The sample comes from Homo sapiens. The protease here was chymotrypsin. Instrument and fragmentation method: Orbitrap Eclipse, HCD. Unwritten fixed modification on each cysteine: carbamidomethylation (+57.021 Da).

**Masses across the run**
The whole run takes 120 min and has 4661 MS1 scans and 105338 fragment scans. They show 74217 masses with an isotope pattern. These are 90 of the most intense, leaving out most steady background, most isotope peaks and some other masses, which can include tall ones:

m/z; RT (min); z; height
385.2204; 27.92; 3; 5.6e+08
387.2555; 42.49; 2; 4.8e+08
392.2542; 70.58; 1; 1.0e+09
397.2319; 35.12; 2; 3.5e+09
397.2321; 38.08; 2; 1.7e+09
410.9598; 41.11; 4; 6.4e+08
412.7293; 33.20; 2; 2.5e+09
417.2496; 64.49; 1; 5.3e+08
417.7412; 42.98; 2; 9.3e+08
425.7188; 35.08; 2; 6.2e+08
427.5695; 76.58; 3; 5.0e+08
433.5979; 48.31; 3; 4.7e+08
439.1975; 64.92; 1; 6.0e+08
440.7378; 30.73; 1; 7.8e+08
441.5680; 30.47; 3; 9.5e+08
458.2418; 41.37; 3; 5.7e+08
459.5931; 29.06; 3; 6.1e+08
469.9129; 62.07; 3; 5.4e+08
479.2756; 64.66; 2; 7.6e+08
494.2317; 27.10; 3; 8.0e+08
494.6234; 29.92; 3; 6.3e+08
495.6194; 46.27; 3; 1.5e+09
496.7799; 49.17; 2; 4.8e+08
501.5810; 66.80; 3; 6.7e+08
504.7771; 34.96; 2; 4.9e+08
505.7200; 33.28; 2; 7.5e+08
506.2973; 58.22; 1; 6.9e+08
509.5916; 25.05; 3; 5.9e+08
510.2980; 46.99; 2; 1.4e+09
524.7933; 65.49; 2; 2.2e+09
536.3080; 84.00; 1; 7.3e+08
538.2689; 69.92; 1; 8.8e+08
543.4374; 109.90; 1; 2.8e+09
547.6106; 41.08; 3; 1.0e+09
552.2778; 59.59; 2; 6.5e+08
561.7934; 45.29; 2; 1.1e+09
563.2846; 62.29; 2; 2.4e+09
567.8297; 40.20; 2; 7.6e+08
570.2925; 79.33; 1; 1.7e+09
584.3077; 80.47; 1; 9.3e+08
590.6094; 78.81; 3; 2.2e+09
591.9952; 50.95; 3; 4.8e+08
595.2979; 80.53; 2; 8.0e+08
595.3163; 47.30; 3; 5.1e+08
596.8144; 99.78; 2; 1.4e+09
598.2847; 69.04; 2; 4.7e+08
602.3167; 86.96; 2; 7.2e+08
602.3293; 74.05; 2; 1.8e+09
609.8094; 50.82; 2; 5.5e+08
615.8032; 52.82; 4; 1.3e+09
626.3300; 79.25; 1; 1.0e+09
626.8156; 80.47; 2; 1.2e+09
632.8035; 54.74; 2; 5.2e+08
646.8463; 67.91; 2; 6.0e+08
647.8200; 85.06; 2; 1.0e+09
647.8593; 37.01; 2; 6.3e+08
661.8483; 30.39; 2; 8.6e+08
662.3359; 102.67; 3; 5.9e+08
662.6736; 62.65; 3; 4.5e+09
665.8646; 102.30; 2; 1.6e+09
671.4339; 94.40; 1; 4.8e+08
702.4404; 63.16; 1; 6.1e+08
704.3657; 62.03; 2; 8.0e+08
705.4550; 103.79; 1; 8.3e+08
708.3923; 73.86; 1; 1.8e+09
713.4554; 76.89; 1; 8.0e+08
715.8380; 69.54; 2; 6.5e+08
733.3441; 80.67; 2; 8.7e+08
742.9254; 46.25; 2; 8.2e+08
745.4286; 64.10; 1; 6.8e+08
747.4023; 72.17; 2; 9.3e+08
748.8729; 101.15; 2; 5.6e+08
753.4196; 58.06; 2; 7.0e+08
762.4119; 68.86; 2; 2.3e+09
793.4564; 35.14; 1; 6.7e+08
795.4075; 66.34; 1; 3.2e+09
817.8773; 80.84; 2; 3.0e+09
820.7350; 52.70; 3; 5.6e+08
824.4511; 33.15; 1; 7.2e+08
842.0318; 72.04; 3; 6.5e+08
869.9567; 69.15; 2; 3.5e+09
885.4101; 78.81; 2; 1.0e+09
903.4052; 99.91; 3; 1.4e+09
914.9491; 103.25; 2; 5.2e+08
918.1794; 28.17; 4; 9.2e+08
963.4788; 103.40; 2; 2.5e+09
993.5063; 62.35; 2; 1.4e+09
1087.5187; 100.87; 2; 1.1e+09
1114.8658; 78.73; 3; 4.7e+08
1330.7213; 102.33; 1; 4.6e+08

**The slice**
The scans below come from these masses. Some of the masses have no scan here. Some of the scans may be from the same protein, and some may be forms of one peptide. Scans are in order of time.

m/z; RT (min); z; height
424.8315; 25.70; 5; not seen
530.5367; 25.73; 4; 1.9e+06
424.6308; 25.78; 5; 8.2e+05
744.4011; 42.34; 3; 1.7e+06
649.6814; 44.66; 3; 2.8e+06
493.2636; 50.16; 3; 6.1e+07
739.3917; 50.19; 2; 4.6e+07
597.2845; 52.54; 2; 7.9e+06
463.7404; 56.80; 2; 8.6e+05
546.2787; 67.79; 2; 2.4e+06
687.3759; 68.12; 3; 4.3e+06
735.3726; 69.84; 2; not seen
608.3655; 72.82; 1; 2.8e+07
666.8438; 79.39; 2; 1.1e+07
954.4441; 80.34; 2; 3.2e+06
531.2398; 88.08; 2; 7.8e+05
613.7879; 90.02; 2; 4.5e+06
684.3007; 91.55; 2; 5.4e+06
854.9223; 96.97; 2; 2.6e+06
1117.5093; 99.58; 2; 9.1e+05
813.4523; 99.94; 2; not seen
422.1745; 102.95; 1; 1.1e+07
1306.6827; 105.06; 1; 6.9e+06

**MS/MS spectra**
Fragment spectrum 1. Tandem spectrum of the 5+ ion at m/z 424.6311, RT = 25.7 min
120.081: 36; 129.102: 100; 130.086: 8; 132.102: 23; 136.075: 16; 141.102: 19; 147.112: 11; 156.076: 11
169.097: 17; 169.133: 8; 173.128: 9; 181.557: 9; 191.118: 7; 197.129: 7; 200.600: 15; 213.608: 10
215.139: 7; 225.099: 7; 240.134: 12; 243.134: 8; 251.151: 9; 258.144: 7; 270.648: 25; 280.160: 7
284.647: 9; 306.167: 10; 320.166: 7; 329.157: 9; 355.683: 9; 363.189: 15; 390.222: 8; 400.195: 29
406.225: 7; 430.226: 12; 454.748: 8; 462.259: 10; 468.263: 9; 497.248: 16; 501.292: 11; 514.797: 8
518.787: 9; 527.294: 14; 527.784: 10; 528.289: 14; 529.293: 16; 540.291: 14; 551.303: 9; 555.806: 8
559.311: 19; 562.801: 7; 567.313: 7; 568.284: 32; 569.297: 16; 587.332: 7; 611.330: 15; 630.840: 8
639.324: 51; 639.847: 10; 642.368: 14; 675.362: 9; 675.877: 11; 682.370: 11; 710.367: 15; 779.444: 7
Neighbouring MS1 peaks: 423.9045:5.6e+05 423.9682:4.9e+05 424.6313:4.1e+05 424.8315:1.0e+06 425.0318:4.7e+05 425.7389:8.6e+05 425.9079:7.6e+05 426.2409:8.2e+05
Sequence: AGRDPAAAPATGNKKTHLTEL - very likely, 90%
Protein: 2-oxoglutarate dehydrogenase complex component E1 (OGDH, Q02218)
Annotated peaks: 639.324 (b7) | 568.284 (b6) | 400.195 (b4) | 132.102 (y1) | 497.248 (b5) | 611.330 (a7) | 200.600 (b4²⁺) | 710.367 (b8) | 540.291 (a6) | 240.134 (int(PAA)) | 284.647 (b6²⁺) | 355.683 (b8²⁺) | 329.157 (int(GRD)) | 243.134 (y2-H2O) | 320.166 (b7²⁺)

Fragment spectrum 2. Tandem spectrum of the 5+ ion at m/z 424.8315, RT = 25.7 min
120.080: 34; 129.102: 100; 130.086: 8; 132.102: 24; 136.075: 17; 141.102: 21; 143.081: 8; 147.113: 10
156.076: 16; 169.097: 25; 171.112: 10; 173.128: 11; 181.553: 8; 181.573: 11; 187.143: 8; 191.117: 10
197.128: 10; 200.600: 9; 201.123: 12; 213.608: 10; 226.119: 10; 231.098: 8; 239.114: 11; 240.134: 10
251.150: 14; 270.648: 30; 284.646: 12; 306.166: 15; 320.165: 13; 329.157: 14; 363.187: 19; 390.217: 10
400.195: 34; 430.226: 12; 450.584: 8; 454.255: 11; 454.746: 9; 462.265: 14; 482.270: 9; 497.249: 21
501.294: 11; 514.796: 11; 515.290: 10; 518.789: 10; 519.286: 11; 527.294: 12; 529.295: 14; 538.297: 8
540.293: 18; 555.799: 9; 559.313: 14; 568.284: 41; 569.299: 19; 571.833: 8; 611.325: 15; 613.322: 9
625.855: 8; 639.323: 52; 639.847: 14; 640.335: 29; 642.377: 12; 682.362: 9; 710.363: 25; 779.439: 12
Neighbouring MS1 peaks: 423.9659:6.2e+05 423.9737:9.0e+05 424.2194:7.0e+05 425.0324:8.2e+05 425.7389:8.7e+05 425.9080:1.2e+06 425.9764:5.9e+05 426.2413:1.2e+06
Sequence: AGRDPAAAPATGNKKTHLTEL selected as M+1 - very likely, 90%
Protein: 2-oxoglutarate dehydrogenase complex component E1 (OGDH, Q02218)
Annotated peaks: 639.323 (b7) | 568.284 (b6) | 400.195 (b4) | 710.363 (b8) | 132.102 (y1) | 497.249 (b5) | 540.293 (a6) | 611.325 (a7) | 329.157 (int(GRD)) | 320.165 (b7²⁺) | 284.646 (b6²⁺) | 240.134 (int(PAA)) | 682.362 (a8) | 200.600 (b4²⁺)

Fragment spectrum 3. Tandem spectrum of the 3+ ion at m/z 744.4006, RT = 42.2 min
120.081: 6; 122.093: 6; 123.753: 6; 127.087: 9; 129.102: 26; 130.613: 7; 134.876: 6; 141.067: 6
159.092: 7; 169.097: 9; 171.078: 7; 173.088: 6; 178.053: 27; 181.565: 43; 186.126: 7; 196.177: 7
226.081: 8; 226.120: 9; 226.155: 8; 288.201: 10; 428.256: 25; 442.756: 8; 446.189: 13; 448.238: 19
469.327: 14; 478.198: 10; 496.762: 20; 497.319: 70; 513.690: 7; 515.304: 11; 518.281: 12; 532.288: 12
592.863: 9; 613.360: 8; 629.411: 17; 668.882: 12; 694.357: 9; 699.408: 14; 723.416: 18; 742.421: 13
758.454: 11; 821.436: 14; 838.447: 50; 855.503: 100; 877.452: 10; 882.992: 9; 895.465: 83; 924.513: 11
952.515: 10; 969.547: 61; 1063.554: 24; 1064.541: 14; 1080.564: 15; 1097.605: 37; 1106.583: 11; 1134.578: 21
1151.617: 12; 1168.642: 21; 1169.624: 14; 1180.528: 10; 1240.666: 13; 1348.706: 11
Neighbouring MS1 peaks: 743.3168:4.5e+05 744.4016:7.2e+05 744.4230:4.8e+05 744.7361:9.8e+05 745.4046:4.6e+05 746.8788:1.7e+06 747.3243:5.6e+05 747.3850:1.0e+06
Sequence: QRVIPEDGPAAQNPENVKRL - near certain, 99%
Protein: 2-oxoglutarate dehydrogenase complex component E1 (OGDH, Q02218)
Annotated peaks: 855.503 (y7) | 895.465 (b8) | 497.319 (b4) | 969.547 (y8) | 838.447 (b7) | 1097.605 (y9) | 428.256 (y7²⁺) | 1063.554 (b10) | 1134.578 (b11) | 1168.642 (y10) | 496.762 (b9²⁺) | 448.238 (b8²⁺) | 723.416 (b6) | 629.411 (y5) | 469.327 (a4) | 1151.617 (y10-NH3) | 758.454 (y6) | 288.201 (y2) | 952.515 (y8-NH3) | 877.452 (b8-H2O) | 169.097 (int(PA)) | 226.120 (int(GPA))

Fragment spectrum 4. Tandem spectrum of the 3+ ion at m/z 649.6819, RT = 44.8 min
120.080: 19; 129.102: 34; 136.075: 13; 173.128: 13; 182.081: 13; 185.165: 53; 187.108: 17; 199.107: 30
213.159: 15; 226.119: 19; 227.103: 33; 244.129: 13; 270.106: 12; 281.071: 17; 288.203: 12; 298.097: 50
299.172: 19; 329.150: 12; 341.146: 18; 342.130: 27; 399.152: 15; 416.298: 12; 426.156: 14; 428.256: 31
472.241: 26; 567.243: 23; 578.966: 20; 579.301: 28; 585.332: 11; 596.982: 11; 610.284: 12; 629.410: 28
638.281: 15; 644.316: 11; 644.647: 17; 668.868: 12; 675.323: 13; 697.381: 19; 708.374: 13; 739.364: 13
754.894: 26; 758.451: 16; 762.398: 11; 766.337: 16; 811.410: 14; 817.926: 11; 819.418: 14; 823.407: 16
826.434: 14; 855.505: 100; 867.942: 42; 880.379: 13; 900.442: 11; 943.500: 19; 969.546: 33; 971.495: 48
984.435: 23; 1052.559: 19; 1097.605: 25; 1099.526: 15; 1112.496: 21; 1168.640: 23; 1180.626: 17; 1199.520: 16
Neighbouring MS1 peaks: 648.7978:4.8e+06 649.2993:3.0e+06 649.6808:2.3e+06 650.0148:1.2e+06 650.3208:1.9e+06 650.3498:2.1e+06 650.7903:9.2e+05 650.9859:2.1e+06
Against scan 3, this peptide measures about 284.16 Da lighter. Recurring here: scan 3's y2, y5, y6, y7, y7²⁺, y8, y9 and y10. Shifted by that mass: that scan's b4 to 213.159 (b2 here).
Sequence: VIPEDGPAAQNPENVKRL - near certain, 99%
Protein: 2-oxoglutarate dehydrogenase complex component E1 (OGDH, Q02218)
Annotated peaks: 855.505 (y7) | 185.165 (a2) | 867.942 (y16²⁺) | 969.546 (y8) | 428.256 (y7²⁺) | 629.410 (y5) | 579.301 (y16³⁺ M+1) | 342.130 (int(PED)) | 754.894 (y14²⁺) | 1097.605 (y9) | 567.243 (int(PEDGPA)) | 1168.640 (y10) | 578.966 (y16³⁺) | 697.381 (y13²⁺) | 226.119 (int(GPA)) | 341.146 (int(NPE)) | 758.451 (y6) | 399.152 (int(PEDG)) | 213.159 (b2) | 819.418 (y15²⁺) | 288.203 (y2) | 416.298 (y3) | 668.868 (y12²⁺)

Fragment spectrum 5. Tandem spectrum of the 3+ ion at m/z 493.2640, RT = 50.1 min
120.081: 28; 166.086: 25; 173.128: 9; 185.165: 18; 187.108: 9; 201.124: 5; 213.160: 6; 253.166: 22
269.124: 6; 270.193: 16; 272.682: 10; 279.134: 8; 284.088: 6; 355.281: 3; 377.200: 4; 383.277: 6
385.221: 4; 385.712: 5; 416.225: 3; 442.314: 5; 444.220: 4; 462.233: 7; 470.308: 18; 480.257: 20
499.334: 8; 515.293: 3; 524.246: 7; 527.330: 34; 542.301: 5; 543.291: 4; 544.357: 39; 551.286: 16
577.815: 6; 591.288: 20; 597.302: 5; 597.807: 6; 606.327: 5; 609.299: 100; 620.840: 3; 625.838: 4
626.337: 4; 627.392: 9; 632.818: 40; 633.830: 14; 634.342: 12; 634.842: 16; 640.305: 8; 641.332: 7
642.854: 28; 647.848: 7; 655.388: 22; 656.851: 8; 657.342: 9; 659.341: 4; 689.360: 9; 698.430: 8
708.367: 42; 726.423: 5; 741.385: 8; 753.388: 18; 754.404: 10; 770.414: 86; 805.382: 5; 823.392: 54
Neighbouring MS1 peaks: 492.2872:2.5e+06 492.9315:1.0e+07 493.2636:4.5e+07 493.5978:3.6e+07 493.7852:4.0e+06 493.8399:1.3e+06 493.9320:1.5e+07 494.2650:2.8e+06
Sequence: IRLSGQDVERGTF - near certain, 99%
Protein: 2-oxoglutarate dehydrogenase complex component E1 (OGDH, Q02218)
Annotated peaks: 609.299 (y5) | 770.414 (b7) | 823.392 (y7) | 708.367 (y6) | 527.330 (b5) | 120.081 (imm. F) | 166.086 (y1) | 253.166 (b2-NH3) | 655.388 (b6) | 480.257 (y4) | 591.288 (y5-H2O) | 753.388 (b7-NH3) | 470.308 (b4) | 270.193 (b2) | 173.128 (int(LS-CO)) | 627.392 (a6) | 656.851 (b12²⁺) | 499.334 (a5) | 647.848 (b12-H2O²⁺) | 383.277 (b3) | 577.815 (b10²⁺) | 606.327 (b11²⁺) | 442.314 (a4) | 805.382 (y7-H2O) | 201.124 (int(LS)) | 385.712 (b7²⁺) | 377.200 (b7-NH3²⁺) | 385.221 (int(VER)) | 444.220 (int(ERGT)) | 355.281 (a3)

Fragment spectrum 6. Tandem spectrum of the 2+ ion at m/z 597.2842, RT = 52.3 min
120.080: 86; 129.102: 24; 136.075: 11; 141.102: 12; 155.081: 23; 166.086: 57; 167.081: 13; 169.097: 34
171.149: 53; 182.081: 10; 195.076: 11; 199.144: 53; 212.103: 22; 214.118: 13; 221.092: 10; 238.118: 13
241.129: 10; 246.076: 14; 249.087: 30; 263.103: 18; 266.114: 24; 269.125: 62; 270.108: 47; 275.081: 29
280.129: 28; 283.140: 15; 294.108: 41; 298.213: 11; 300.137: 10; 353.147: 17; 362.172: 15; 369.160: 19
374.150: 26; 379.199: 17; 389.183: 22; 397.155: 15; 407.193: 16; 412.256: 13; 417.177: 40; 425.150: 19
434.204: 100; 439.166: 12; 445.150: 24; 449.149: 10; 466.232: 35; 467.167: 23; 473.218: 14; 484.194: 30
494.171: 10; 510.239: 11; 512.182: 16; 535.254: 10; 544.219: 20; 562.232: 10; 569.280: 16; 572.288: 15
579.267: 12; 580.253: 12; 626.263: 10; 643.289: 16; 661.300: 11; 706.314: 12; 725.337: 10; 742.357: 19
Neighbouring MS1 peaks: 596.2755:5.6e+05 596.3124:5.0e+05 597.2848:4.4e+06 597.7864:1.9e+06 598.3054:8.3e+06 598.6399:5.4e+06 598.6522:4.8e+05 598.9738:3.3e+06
Sequence: VVVNCSTPGNF - near certain, 99%
Protein: 2-oxoglutarate dehydrogenase complex component E1 (OGDH, Q02218)
Annotated peaks: 434.204 (y4) | 120.080 (imm. F) | 269.125 (int(PGN)) | 166.086 (y1) | 199.144 (b2) | 171.149 (a2) | 417.177 (y4-NH3) | 280.129 (y2) | 374.150 (int(VNC)) | 742.357 (b7-H2O) | 263.103 (y2-NH3) | 572.288 (b5) | 473.218 (int(VVNC)) | 412.256 (b4) | 298.213 (b3) | 535.254 (y5)

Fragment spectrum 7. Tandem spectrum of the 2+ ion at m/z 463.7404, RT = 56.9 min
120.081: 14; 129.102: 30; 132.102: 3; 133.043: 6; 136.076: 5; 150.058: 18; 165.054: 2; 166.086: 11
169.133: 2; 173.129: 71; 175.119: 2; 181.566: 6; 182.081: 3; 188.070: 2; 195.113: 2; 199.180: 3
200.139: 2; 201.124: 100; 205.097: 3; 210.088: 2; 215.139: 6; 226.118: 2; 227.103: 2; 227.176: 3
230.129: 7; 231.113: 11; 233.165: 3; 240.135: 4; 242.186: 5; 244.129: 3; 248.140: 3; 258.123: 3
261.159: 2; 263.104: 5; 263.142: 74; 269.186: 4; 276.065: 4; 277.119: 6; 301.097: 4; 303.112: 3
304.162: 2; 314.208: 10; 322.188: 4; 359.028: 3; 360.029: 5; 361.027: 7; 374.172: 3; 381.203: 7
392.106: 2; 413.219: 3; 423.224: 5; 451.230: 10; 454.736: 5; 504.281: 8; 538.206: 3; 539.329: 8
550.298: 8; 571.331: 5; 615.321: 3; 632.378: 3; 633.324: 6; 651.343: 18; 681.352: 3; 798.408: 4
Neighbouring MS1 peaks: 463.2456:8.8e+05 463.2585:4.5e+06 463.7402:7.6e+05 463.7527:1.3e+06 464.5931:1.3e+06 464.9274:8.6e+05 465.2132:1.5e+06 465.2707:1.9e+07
Sequence: QFTVERF - near certain, 98%
Protein: Ubiquitin carboxyl-terminal hydrolase 7 (USP7, Q93009)
Annotated peaks: 651.343 (y5) | 120.081 (imm. F) | 166.086 (y1) | 451.230 (y3) | 550.298 (y4) | 381.203 (b6²⁺) | 454.736 (parent-H2O²⁺) | 798.408 (y6) | 322.188 (y2) | 258.123 (b2-H2O) | 248.140 (a2)

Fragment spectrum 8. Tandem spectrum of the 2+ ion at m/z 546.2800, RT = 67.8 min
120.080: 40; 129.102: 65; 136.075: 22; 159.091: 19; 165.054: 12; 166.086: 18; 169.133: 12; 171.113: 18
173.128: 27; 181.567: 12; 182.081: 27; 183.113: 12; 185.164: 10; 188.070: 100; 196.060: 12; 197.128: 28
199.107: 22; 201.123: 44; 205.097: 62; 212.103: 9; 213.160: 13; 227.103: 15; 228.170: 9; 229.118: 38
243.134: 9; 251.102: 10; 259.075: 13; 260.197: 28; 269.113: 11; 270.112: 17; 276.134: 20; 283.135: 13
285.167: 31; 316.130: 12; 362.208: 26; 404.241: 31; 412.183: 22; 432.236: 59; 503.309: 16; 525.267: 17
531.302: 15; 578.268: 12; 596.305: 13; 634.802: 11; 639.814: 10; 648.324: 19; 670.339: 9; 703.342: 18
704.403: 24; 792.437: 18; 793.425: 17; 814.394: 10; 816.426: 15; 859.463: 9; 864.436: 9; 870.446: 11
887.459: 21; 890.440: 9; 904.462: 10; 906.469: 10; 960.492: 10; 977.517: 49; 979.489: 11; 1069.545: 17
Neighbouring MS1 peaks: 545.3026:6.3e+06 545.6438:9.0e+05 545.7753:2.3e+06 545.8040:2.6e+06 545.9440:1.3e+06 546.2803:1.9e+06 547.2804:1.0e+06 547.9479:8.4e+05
Sequence: KYPNAELAW - toss-up, 60%
Protein: 2-oxoglutarate dehydrogenase complex component E1 (OGDH, Q02218), if the peptide is right
Annotated peaks: 205.097 (y1) | 136.075 (imm. Y) | 887.459 (b8) | 276.134 (y2) | 159.091 (imm. W) | 703.342 (b6) | 816.426 (b7) | 870.446 (b8-NH3) | 859.463 (a8)

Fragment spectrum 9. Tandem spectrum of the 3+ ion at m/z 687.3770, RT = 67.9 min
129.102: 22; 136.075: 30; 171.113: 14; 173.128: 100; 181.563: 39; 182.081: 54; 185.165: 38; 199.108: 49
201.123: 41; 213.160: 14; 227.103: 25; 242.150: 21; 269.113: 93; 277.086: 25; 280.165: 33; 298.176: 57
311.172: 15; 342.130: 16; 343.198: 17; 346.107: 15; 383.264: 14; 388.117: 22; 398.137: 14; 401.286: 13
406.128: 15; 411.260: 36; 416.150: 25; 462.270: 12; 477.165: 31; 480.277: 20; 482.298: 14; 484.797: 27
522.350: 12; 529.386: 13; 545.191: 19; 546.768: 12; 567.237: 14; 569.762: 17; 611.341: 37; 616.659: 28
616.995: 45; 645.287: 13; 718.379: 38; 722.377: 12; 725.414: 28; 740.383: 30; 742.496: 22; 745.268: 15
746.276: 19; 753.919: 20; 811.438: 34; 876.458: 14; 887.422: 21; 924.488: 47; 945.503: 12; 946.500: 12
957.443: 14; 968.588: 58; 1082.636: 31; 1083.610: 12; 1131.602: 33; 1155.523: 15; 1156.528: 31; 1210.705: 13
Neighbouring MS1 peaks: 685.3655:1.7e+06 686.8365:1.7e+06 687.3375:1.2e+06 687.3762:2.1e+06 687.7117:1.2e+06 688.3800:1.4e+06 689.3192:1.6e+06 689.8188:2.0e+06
Compared with scan 4, this peptide measures about 113.09 Da heavier. Shared peaks include that scan's b2. Shifted by that mass, divided by the ion's charge: that scan's y2 to 401.286 (y3 here), y3 to 529.386 (y4 here), y5 to 742.496 (y6 here), y7 to 968.588 (y8 here), y7²⁺ to 484.797 (y8²⁺ here).
Sequence: VIPEDGPAAQNPENVKRLL - near certain, 99%
Protein: 2-oxoglutarate dehydrogenase complex component E1 (OGDH, Q02218)
Annotated peaks: 968.588 (y8) | 924.488 (y17²⁺) | 616.995 (y17³⁺ M+1) | 185.165 (a2) | 811.438 (y15²⁺) | 1082.636 (y9) | 725.414 (y13²⁺) | 616.659 (y17³⁺) | 484.797 (y8²⁺) | 742.496 (y6) | 753.919 (y14²⁺) | 342.130 (int(PED)) | 213.160 (b2) | 1210.705 (y10) | 529.386 (y4) | 401.286 (y3)

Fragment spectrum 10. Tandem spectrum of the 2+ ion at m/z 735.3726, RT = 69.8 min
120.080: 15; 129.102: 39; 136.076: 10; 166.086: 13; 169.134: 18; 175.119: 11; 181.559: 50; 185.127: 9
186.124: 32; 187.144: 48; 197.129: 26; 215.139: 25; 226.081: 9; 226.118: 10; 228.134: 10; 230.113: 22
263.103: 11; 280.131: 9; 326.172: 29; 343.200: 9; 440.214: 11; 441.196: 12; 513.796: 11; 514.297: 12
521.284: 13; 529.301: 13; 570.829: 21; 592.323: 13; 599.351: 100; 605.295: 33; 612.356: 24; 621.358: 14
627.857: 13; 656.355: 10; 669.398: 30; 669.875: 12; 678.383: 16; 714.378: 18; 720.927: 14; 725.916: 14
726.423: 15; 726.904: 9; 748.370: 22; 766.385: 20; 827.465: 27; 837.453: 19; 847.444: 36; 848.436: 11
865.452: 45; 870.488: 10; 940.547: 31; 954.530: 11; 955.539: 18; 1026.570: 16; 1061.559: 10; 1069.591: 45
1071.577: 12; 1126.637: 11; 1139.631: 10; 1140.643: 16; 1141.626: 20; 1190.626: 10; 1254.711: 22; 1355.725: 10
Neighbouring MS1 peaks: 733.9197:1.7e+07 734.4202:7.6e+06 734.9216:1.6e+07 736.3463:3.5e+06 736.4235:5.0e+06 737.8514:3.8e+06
Sequence: HIGNVASSVPVENF - near certain, 99%
Protein: 2-oxoglutarate dehydrogenase complex component E1 (OGDH, Q02218)
Annotated peaks: 865.452 (b9) | 847.444 (b9-H2O) | 605.295 (y5) | 326.172 (int(PVE)) | 748.370 (b8-H2O) | 766.385 (b8) | 120.080 (imm. F) | 521.284 (b5) | 166.086 (y1) | 592.323 (b6) | 263.103 (y2-NH3) | 848.436 (b9-NH3) | 440.214 (int(PVEN)) | 1190.626 (b12) | 280.131 (y2)

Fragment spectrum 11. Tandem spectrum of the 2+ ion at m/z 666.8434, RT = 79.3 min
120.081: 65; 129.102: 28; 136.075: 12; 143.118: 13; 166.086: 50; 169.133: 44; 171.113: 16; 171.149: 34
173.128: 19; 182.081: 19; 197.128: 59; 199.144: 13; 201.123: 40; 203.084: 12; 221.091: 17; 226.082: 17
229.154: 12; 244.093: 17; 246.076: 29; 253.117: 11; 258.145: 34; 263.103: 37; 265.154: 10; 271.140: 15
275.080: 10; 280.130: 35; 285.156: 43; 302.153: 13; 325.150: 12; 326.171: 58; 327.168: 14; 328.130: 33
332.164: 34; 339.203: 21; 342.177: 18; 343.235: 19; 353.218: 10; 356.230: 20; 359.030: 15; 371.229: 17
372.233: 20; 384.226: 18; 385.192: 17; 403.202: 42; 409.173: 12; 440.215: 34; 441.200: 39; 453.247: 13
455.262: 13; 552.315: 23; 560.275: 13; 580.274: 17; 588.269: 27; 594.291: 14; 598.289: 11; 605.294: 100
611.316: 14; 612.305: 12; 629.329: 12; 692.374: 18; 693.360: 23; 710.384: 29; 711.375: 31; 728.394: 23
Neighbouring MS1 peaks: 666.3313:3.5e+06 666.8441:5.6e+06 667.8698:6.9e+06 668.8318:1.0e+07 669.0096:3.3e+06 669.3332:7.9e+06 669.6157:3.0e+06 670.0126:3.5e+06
Compared with scan 10, this peptide measures about 137.06 Da lighter. Shared peaks include that scan's y1, y2 and y5. Moved by the same mass: scan 10's b5 to 384.226 (b4 here), b6 to 455.262 (b5 here), b8 to 629.329 (b7 here), b9 to 728.394 (b8 here).
Sequence: IGNVASSVPVENF - near certain, 99%
Protein: 2-oxoglutarate dehydrogenase complex component E1 (OGDH, Q02218)
Annotated peaks: 605.294 (y5) | 120.081 (imm. F) | 326.171 (int(PVE)) | 166.086 (y1) | 285.156 (b3) | 263.103 (y2-NH3) | 280.130 (y2) | 440.215 (int(PVEN)) | 258.145 (int(VAS)) | 711.375 (b8-NH3) | 710.384 (b8-H2O) | 588.269 (y5-NH3) | 728.394 (b8) | 356.230 (a4) | 384.226 (b4) | 342.177 (int(GNVA)) | 171.113 (b2) | 271.140 (int(GNV)) | 611.316 (b7-H2O) | 455.262 (b5) | 143.118 (a2) | 409.173 (y3) | 629.329 (b7) | 612.305 (b7-NH3)

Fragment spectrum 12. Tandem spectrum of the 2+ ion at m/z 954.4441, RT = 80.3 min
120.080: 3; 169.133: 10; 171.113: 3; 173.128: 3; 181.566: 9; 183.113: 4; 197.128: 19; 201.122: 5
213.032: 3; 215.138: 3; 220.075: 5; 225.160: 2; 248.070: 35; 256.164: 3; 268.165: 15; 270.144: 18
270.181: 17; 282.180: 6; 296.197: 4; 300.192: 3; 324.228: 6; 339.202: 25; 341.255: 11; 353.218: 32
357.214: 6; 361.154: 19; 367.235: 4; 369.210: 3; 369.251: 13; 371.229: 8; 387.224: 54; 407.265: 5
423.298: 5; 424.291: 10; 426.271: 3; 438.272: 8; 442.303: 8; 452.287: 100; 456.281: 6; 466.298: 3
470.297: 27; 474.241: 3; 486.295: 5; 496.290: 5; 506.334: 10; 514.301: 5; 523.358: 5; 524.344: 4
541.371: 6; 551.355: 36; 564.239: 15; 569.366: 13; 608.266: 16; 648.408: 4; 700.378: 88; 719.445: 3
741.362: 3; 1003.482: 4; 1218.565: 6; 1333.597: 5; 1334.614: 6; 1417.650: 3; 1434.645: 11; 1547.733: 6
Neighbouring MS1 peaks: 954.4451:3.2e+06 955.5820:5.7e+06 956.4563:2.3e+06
Sequence: SCIITDSQTSDPRIEW - very likely, 90%
Protein: Junctional adhesion molecule C (JAM3, Q9BX67)
Annotated peaks: 700.378 (y5) | 248.070 (b2) | 361.154 (b3) | 1434.645 (y12) | 1218.565 (y10) | 1547.733 (y13) | 1333.597 (y11) | 220.075 (a2) | 496.290 (int(PRIE)) | 1003.482 (y8) | 474.241 (b4)

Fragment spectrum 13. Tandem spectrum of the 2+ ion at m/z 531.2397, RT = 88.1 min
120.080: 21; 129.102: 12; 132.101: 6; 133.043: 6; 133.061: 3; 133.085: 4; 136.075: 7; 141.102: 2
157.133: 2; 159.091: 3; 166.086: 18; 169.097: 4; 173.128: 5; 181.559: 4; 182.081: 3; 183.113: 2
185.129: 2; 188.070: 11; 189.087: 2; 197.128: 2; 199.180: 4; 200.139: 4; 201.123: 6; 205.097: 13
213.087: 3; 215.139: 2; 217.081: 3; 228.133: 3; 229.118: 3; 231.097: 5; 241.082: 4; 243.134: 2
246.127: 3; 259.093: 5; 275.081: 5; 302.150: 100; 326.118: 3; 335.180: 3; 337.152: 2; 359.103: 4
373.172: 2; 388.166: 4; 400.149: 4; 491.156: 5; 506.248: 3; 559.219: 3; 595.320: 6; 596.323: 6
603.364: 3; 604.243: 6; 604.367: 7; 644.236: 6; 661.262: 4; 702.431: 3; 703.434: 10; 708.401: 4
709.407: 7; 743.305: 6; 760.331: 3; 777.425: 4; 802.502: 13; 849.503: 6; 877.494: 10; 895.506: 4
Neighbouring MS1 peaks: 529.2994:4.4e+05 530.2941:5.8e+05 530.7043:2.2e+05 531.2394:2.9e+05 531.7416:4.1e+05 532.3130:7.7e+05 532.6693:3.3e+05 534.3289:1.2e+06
Sequence: DTCNIGVPW - very likely, 95%
Protein: Glycogen [starch] synthase, muscle (GYS1, P13807)
Annotated peaks: 302.150 (y2) | 205.097 (y1) | 133.043 (imm. C(cam)) | 644.236 (b6-NH3) | 604.243 (b5) | 743.305 (b7-NH3) | 491.156 (b4) | 661.262 (b6) | 388.166 (int(CNI)) | 359.103 (b3-H2O) | 159.091 (imm. W) | 217.081 (b2) | 760.331 (b7) | 189.087 (a2)

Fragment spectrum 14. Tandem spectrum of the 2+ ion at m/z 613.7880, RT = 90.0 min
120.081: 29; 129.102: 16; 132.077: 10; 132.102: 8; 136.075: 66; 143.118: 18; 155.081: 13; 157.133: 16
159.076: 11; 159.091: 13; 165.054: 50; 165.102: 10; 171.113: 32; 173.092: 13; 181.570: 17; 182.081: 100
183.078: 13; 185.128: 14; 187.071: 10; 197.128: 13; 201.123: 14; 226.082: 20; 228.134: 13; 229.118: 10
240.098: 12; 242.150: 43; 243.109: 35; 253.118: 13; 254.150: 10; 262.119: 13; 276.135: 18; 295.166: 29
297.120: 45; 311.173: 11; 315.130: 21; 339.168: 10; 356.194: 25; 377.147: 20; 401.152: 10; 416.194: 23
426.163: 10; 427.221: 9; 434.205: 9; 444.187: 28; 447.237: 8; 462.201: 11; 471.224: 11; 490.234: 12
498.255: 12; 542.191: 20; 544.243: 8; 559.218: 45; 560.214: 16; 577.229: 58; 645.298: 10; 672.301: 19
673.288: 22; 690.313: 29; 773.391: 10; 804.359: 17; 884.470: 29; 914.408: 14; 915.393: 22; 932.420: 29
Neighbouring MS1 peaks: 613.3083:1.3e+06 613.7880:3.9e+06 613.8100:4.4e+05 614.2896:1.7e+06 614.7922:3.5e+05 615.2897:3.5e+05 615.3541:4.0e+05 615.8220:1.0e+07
Sequence: EANFDINQLY - near certain, 99%
Protein: 2-oxoglutarate dehydrogenase complex component E1 (OGDH, Q02218)
Annotated peaks: 182.081 (y1) | 136.075 (imm. Y) | 577.229 (b5) | 559.218 (b5-H2O) | 297.120 (b3-H2O) | 242.150 (int(QL)) | 243.109 (int(NQ)) | 120.081 (imm. F) | 295.166 (y2) | 932.420 (b8) | 690.313 (b6) | 444.187 (b4-H2O) | 356.194 (int(INQ)) | 915.393 (b8-NH3) | 673.288 (b6-NH3) | 315.130 (b3) | 377.147 (int(NFD)) | 672.301 (b6-H2O) | 804.359 (b7) | 914.408 (b8-H2O) | 201.123 (int(DI-CO)) | 173.092 (a2) | 183.078 (b2-H2O) | 262.119 (int(NF)) | 228.134 (int(IN)) | 490.234 (int(NFDI)) | 462.201 (b4) | 471.224 (int(DINQ)) | 229.118 (int(DI)) | 434.205 (a4)

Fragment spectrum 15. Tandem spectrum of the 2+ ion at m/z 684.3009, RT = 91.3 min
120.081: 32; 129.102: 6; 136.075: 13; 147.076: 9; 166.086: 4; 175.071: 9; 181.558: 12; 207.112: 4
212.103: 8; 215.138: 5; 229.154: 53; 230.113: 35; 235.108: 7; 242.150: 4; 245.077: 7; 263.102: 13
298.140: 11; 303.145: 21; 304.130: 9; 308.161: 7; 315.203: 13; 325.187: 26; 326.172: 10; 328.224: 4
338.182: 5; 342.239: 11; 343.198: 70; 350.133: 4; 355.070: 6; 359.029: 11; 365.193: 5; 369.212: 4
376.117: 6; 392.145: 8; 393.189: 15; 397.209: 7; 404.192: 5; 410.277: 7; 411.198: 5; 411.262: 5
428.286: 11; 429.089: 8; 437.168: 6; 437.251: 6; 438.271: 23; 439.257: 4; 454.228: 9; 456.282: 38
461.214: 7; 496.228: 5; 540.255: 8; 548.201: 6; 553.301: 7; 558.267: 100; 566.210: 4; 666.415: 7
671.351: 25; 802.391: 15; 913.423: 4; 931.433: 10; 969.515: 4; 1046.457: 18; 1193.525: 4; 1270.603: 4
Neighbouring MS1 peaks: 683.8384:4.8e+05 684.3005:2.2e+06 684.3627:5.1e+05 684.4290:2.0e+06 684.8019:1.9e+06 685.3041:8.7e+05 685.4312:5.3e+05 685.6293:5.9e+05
Sequence: SSFDEMLPGTHF - near certain, 99%
Protein: 2-oxoglutarate dehydrogenase complex component E1 (OGDH, Q02218)
Annotated peaks: 558.267 (y5) | 120.081 (imm. F) | 671.351 (y6) | 303.145 (y2) | 1046.457 (y9) | 802.391 (y7) | 393.189 (int(PGTH)) | 931.433 (y8) | 147.076 (a2) | 175.071 (b2) | 304.130 (b3-H2O) | 392.145 (int(FDE)) | 540.255 (y5-H2O) | 461.214 (y4) | 376.117 (int(DEM)) | 437.168 (b4) | 548.201 (b5-H2O) | 404.192 (y3) | 913.423 (y8-H2O) | 1193.525 (y10) | 566.210 (b5) | 166.086 (y1) | 369.212 (int(LPGT)) | 350.133 (int(SFD))

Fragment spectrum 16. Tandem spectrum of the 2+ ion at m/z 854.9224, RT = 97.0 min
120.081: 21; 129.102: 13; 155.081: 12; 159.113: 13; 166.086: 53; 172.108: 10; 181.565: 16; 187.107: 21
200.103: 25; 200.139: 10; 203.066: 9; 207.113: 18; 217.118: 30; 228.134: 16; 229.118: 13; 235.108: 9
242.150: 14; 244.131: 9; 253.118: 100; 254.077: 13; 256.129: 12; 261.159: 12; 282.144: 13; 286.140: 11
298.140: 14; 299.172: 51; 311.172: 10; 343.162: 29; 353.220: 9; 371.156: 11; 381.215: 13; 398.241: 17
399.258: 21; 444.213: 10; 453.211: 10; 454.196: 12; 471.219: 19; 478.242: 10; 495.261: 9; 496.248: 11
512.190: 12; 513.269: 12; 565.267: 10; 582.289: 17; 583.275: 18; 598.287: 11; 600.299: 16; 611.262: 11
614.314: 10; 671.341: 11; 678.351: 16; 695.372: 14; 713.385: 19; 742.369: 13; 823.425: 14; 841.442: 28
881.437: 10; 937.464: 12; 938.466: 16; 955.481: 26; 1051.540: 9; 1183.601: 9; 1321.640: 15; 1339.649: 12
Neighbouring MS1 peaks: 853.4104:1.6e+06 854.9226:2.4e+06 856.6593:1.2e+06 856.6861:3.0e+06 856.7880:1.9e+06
Sequence: QAVVDSLQGGLDSSVSF - near certain, 99%
Protein: Telomere length regulation protein TEL2 homolog (TELO2, Q9Y4R8)
Annotated peaks: 253.118 (y2) | 166.086 (y1) | 299.172 (b3) | 343.162 (int(GGLD)) | 841.442 (b8) | 955.481 (b10) | 200.103 (b2) | 120.081 (imm. F) | 187.107 (int(SV)) | 713.385 (b7) | 583.275 (b6-NH3) | 582.289 (b6-H2O) | 398.241 (b4) | 228.134 (int(GGL)) | 600.299 (b6) | 938.466 (b10-NH3) | 695.372 (b7-H2O) | 242.150 (int(LQ)) | 823.425 (b8-H2O) | 282.144 (b3-NH3) | 159.113 (int(SV-CO)) | 381.215 (b4-NH3) | 229.118 (int(LD)) | 937.464 (b10-H2O) | 513.269 (b5) | 1339.649 (b14-H2O) | 286.140 (int(GLD)) | 172.108 (a2) | 881.437 (b9-NH3) | 235.108 (y2-H2O) | 203.066 (int(DS)) | 1183.601 (b12) | 495.261 (b5-H2O) | 1051.540 (b11-NH3)

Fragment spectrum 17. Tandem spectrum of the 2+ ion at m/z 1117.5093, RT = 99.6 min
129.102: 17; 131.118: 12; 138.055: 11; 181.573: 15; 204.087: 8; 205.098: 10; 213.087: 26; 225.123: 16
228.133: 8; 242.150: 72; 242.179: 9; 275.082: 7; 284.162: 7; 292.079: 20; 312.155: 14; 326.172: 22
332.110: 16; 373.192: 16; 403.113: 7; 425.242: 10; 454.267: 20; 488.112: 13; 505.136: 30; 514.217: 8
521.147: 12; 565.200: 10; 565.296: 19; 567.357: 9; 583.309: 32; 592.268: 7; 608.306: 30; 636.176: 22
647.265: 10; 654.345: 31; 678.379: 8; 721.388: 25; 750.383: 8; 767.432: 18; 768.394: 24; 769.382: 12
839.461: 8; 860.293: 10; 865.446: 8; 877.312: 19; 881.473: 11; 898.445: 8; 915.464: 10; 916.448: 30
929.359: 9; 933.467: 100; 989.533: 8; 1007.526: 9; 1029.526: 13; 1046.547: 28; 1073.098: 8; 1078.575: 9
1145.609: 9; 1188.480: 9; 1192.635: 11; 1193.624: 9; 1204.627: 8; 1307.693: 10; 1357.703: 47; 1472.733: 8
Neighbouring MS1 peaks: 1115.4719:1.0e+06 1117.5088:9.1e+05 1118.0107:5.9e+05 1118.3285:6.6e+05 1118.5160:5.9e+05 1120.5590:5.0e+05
Sequence: LQMCNDDPDVLPDLKEANF - near certain, 99%
Protein: 2-oxoglutarate dehydrogenase complex component E1 (OGDH, Q02218)
Annotated peaks: 933.467 (y8) | 242.150 (b2) | 1357.703 (y12) | 583.309 (int(PDLKE)) | 654.345 (int(PDLKEA)) | 916.448 (y8-NH3) | 505.136 (int(CNDD)) | 608.306 (y5) | 1046.547 (y9) | 213.087 (int(DP)) | 721.388 (y6) | 326.172 (int(LPD)) | 454.267 (int(PDLK)) | 292.079 (int(MC)) | 877.312 (b7) | 373.192 (b3) | 225.123 (b2-NH3) | 312.155 (int(PDV)) | 1029.526 (y9-NH3) | 521.147 (int(MCND)) | 425.242 (int(PDVL)) | 915.464 (y8-H2O) | 860.293 (b7-NH3) | 647.265 (b5) | 1188.480 (b10) | 1145.609 (y10) | 1472.733 (y13) | 275.082 (int(CN))

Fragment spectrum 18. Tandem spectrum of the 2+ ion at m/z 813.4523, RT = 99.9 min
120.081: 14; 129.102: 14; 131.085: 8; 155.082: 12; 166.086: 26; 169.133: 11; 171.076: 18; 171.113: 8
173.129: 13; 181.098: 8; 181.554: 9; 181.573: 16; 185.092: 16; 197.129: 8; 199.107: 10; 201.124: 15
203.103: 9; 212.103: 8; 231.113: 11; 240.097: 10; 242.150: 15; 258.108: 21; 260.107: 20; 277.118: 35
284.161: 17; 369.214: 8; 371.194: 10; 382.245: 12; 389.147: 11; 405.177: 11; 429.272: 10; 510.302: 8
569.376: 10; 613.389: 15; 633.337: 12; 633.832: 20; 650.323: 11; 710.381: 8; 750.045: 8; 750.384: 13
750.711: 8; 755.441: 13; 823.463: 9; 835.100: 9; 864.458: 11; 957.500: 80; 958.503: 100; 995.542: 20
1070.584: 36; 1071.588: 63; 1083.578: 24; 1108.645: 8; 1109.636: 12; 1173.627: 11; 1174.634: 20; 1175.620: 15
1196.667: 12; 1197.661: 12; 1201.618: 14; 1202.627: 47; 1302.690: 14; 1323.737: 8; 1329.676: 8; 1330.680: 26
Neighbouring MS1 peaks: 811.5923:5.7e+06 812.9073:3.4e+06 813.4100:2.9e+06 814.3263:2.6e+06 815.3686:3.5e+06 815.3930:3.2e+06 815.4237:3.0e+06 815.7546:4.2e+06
Sequence: TTVSQITAIEAQHLL selected as M+1 - very likely, 90%
Protein: Glycogen [starch] synthase, muscle (GYS1, P13807)
Annotated peaks: 995.542 (y9) | 284.161 (b3-H2O) | 185.092 (b2-H2O) | 382.245 (y3) | 371.194 (b4-H2O) | 823.463 (y7) | 203.103 (b2) | 1323.737 (y12) | 710.381 (y6) | 1108.645 (y10) | 510.302 (y4)

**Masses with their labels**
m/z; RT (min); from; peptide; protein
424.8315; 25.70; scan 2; AGRDPAAAPATGNKKTHLTEL selected as M+1; OGDH
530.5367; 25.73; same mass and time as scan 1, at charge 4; AGRDPAAAPATGNKKTHLTEL; OGDH
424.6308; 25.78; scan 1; AGRDPAAAPATGNKKTHLTEL; OGDH
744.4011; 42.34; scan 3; QRVIPEDGPAAQNPENVKRL; OGDH
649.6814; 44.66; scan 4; VIPEDGPAAQNPENVKRL; OGDH
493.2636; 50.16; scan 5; IRLSGQDVERGTF; OGDH
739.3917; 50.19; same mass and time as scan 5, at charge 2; IRLSGQDVERGTF; OGDH
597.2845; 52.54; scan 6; VVVNCSTPGNF; OGDH
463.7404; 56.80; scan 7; QFTVERF; USP7
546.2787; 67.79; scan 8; KYPNAELAW (uncertain); OGDH, if the peptide is right
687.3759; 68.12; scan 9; VIPEDGPAAQNPENVKRLL; OGDH
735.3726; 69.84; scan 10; HIGNVASSVPVENF; OGDH
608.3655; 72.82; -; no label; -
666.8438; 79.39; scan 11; IGNVASSVPVENF; OGDH
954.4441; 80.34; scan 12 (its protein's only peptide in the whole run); SCIITDSQTSDPRIEW; JAM3 (rests on one peptide)
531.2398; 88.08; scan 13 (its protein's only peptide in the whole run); DTCNIGVPW; GYS1 (rests on one peptide)
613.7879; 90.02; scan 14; EANFDINQLY; OGDH
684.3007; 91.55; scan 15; SSFDEMLPGTHF; OGDH
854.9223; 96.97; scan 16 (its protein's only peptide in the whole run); QAVVDSLQGGLDSSVSF; TELO2 (rests on one peptide)
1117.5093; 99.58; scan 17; LQMCNDDPDVLPDLKEANF; OGDH
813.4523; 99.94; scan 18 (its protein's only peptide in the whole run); TTVSQITAIEAQHLL selected as M+1; GYS1 (rests on one peptide)
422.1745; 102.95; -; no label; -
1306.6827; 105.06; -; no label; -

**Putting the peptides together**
- Scans 1, 2, 3, 4, 5, 6, 9, 10, 11, 14, 15 and 17: 11 peptides of 2-oxoglutarate dehydrogenase complex component E1 (OGDH, Q02218). These scans cover residues 616-629, 671-683, 799-823, 828-838, 870-902 and 986-1006 of its 1023 residues. Scan 8 may belong here too.
- Scans 13 and 18: 2 peptides of Glycogen [starch] synthase, muscle (GYS1, P13807). These scans cover residues 135-143 and 256-270 of its 737 residues.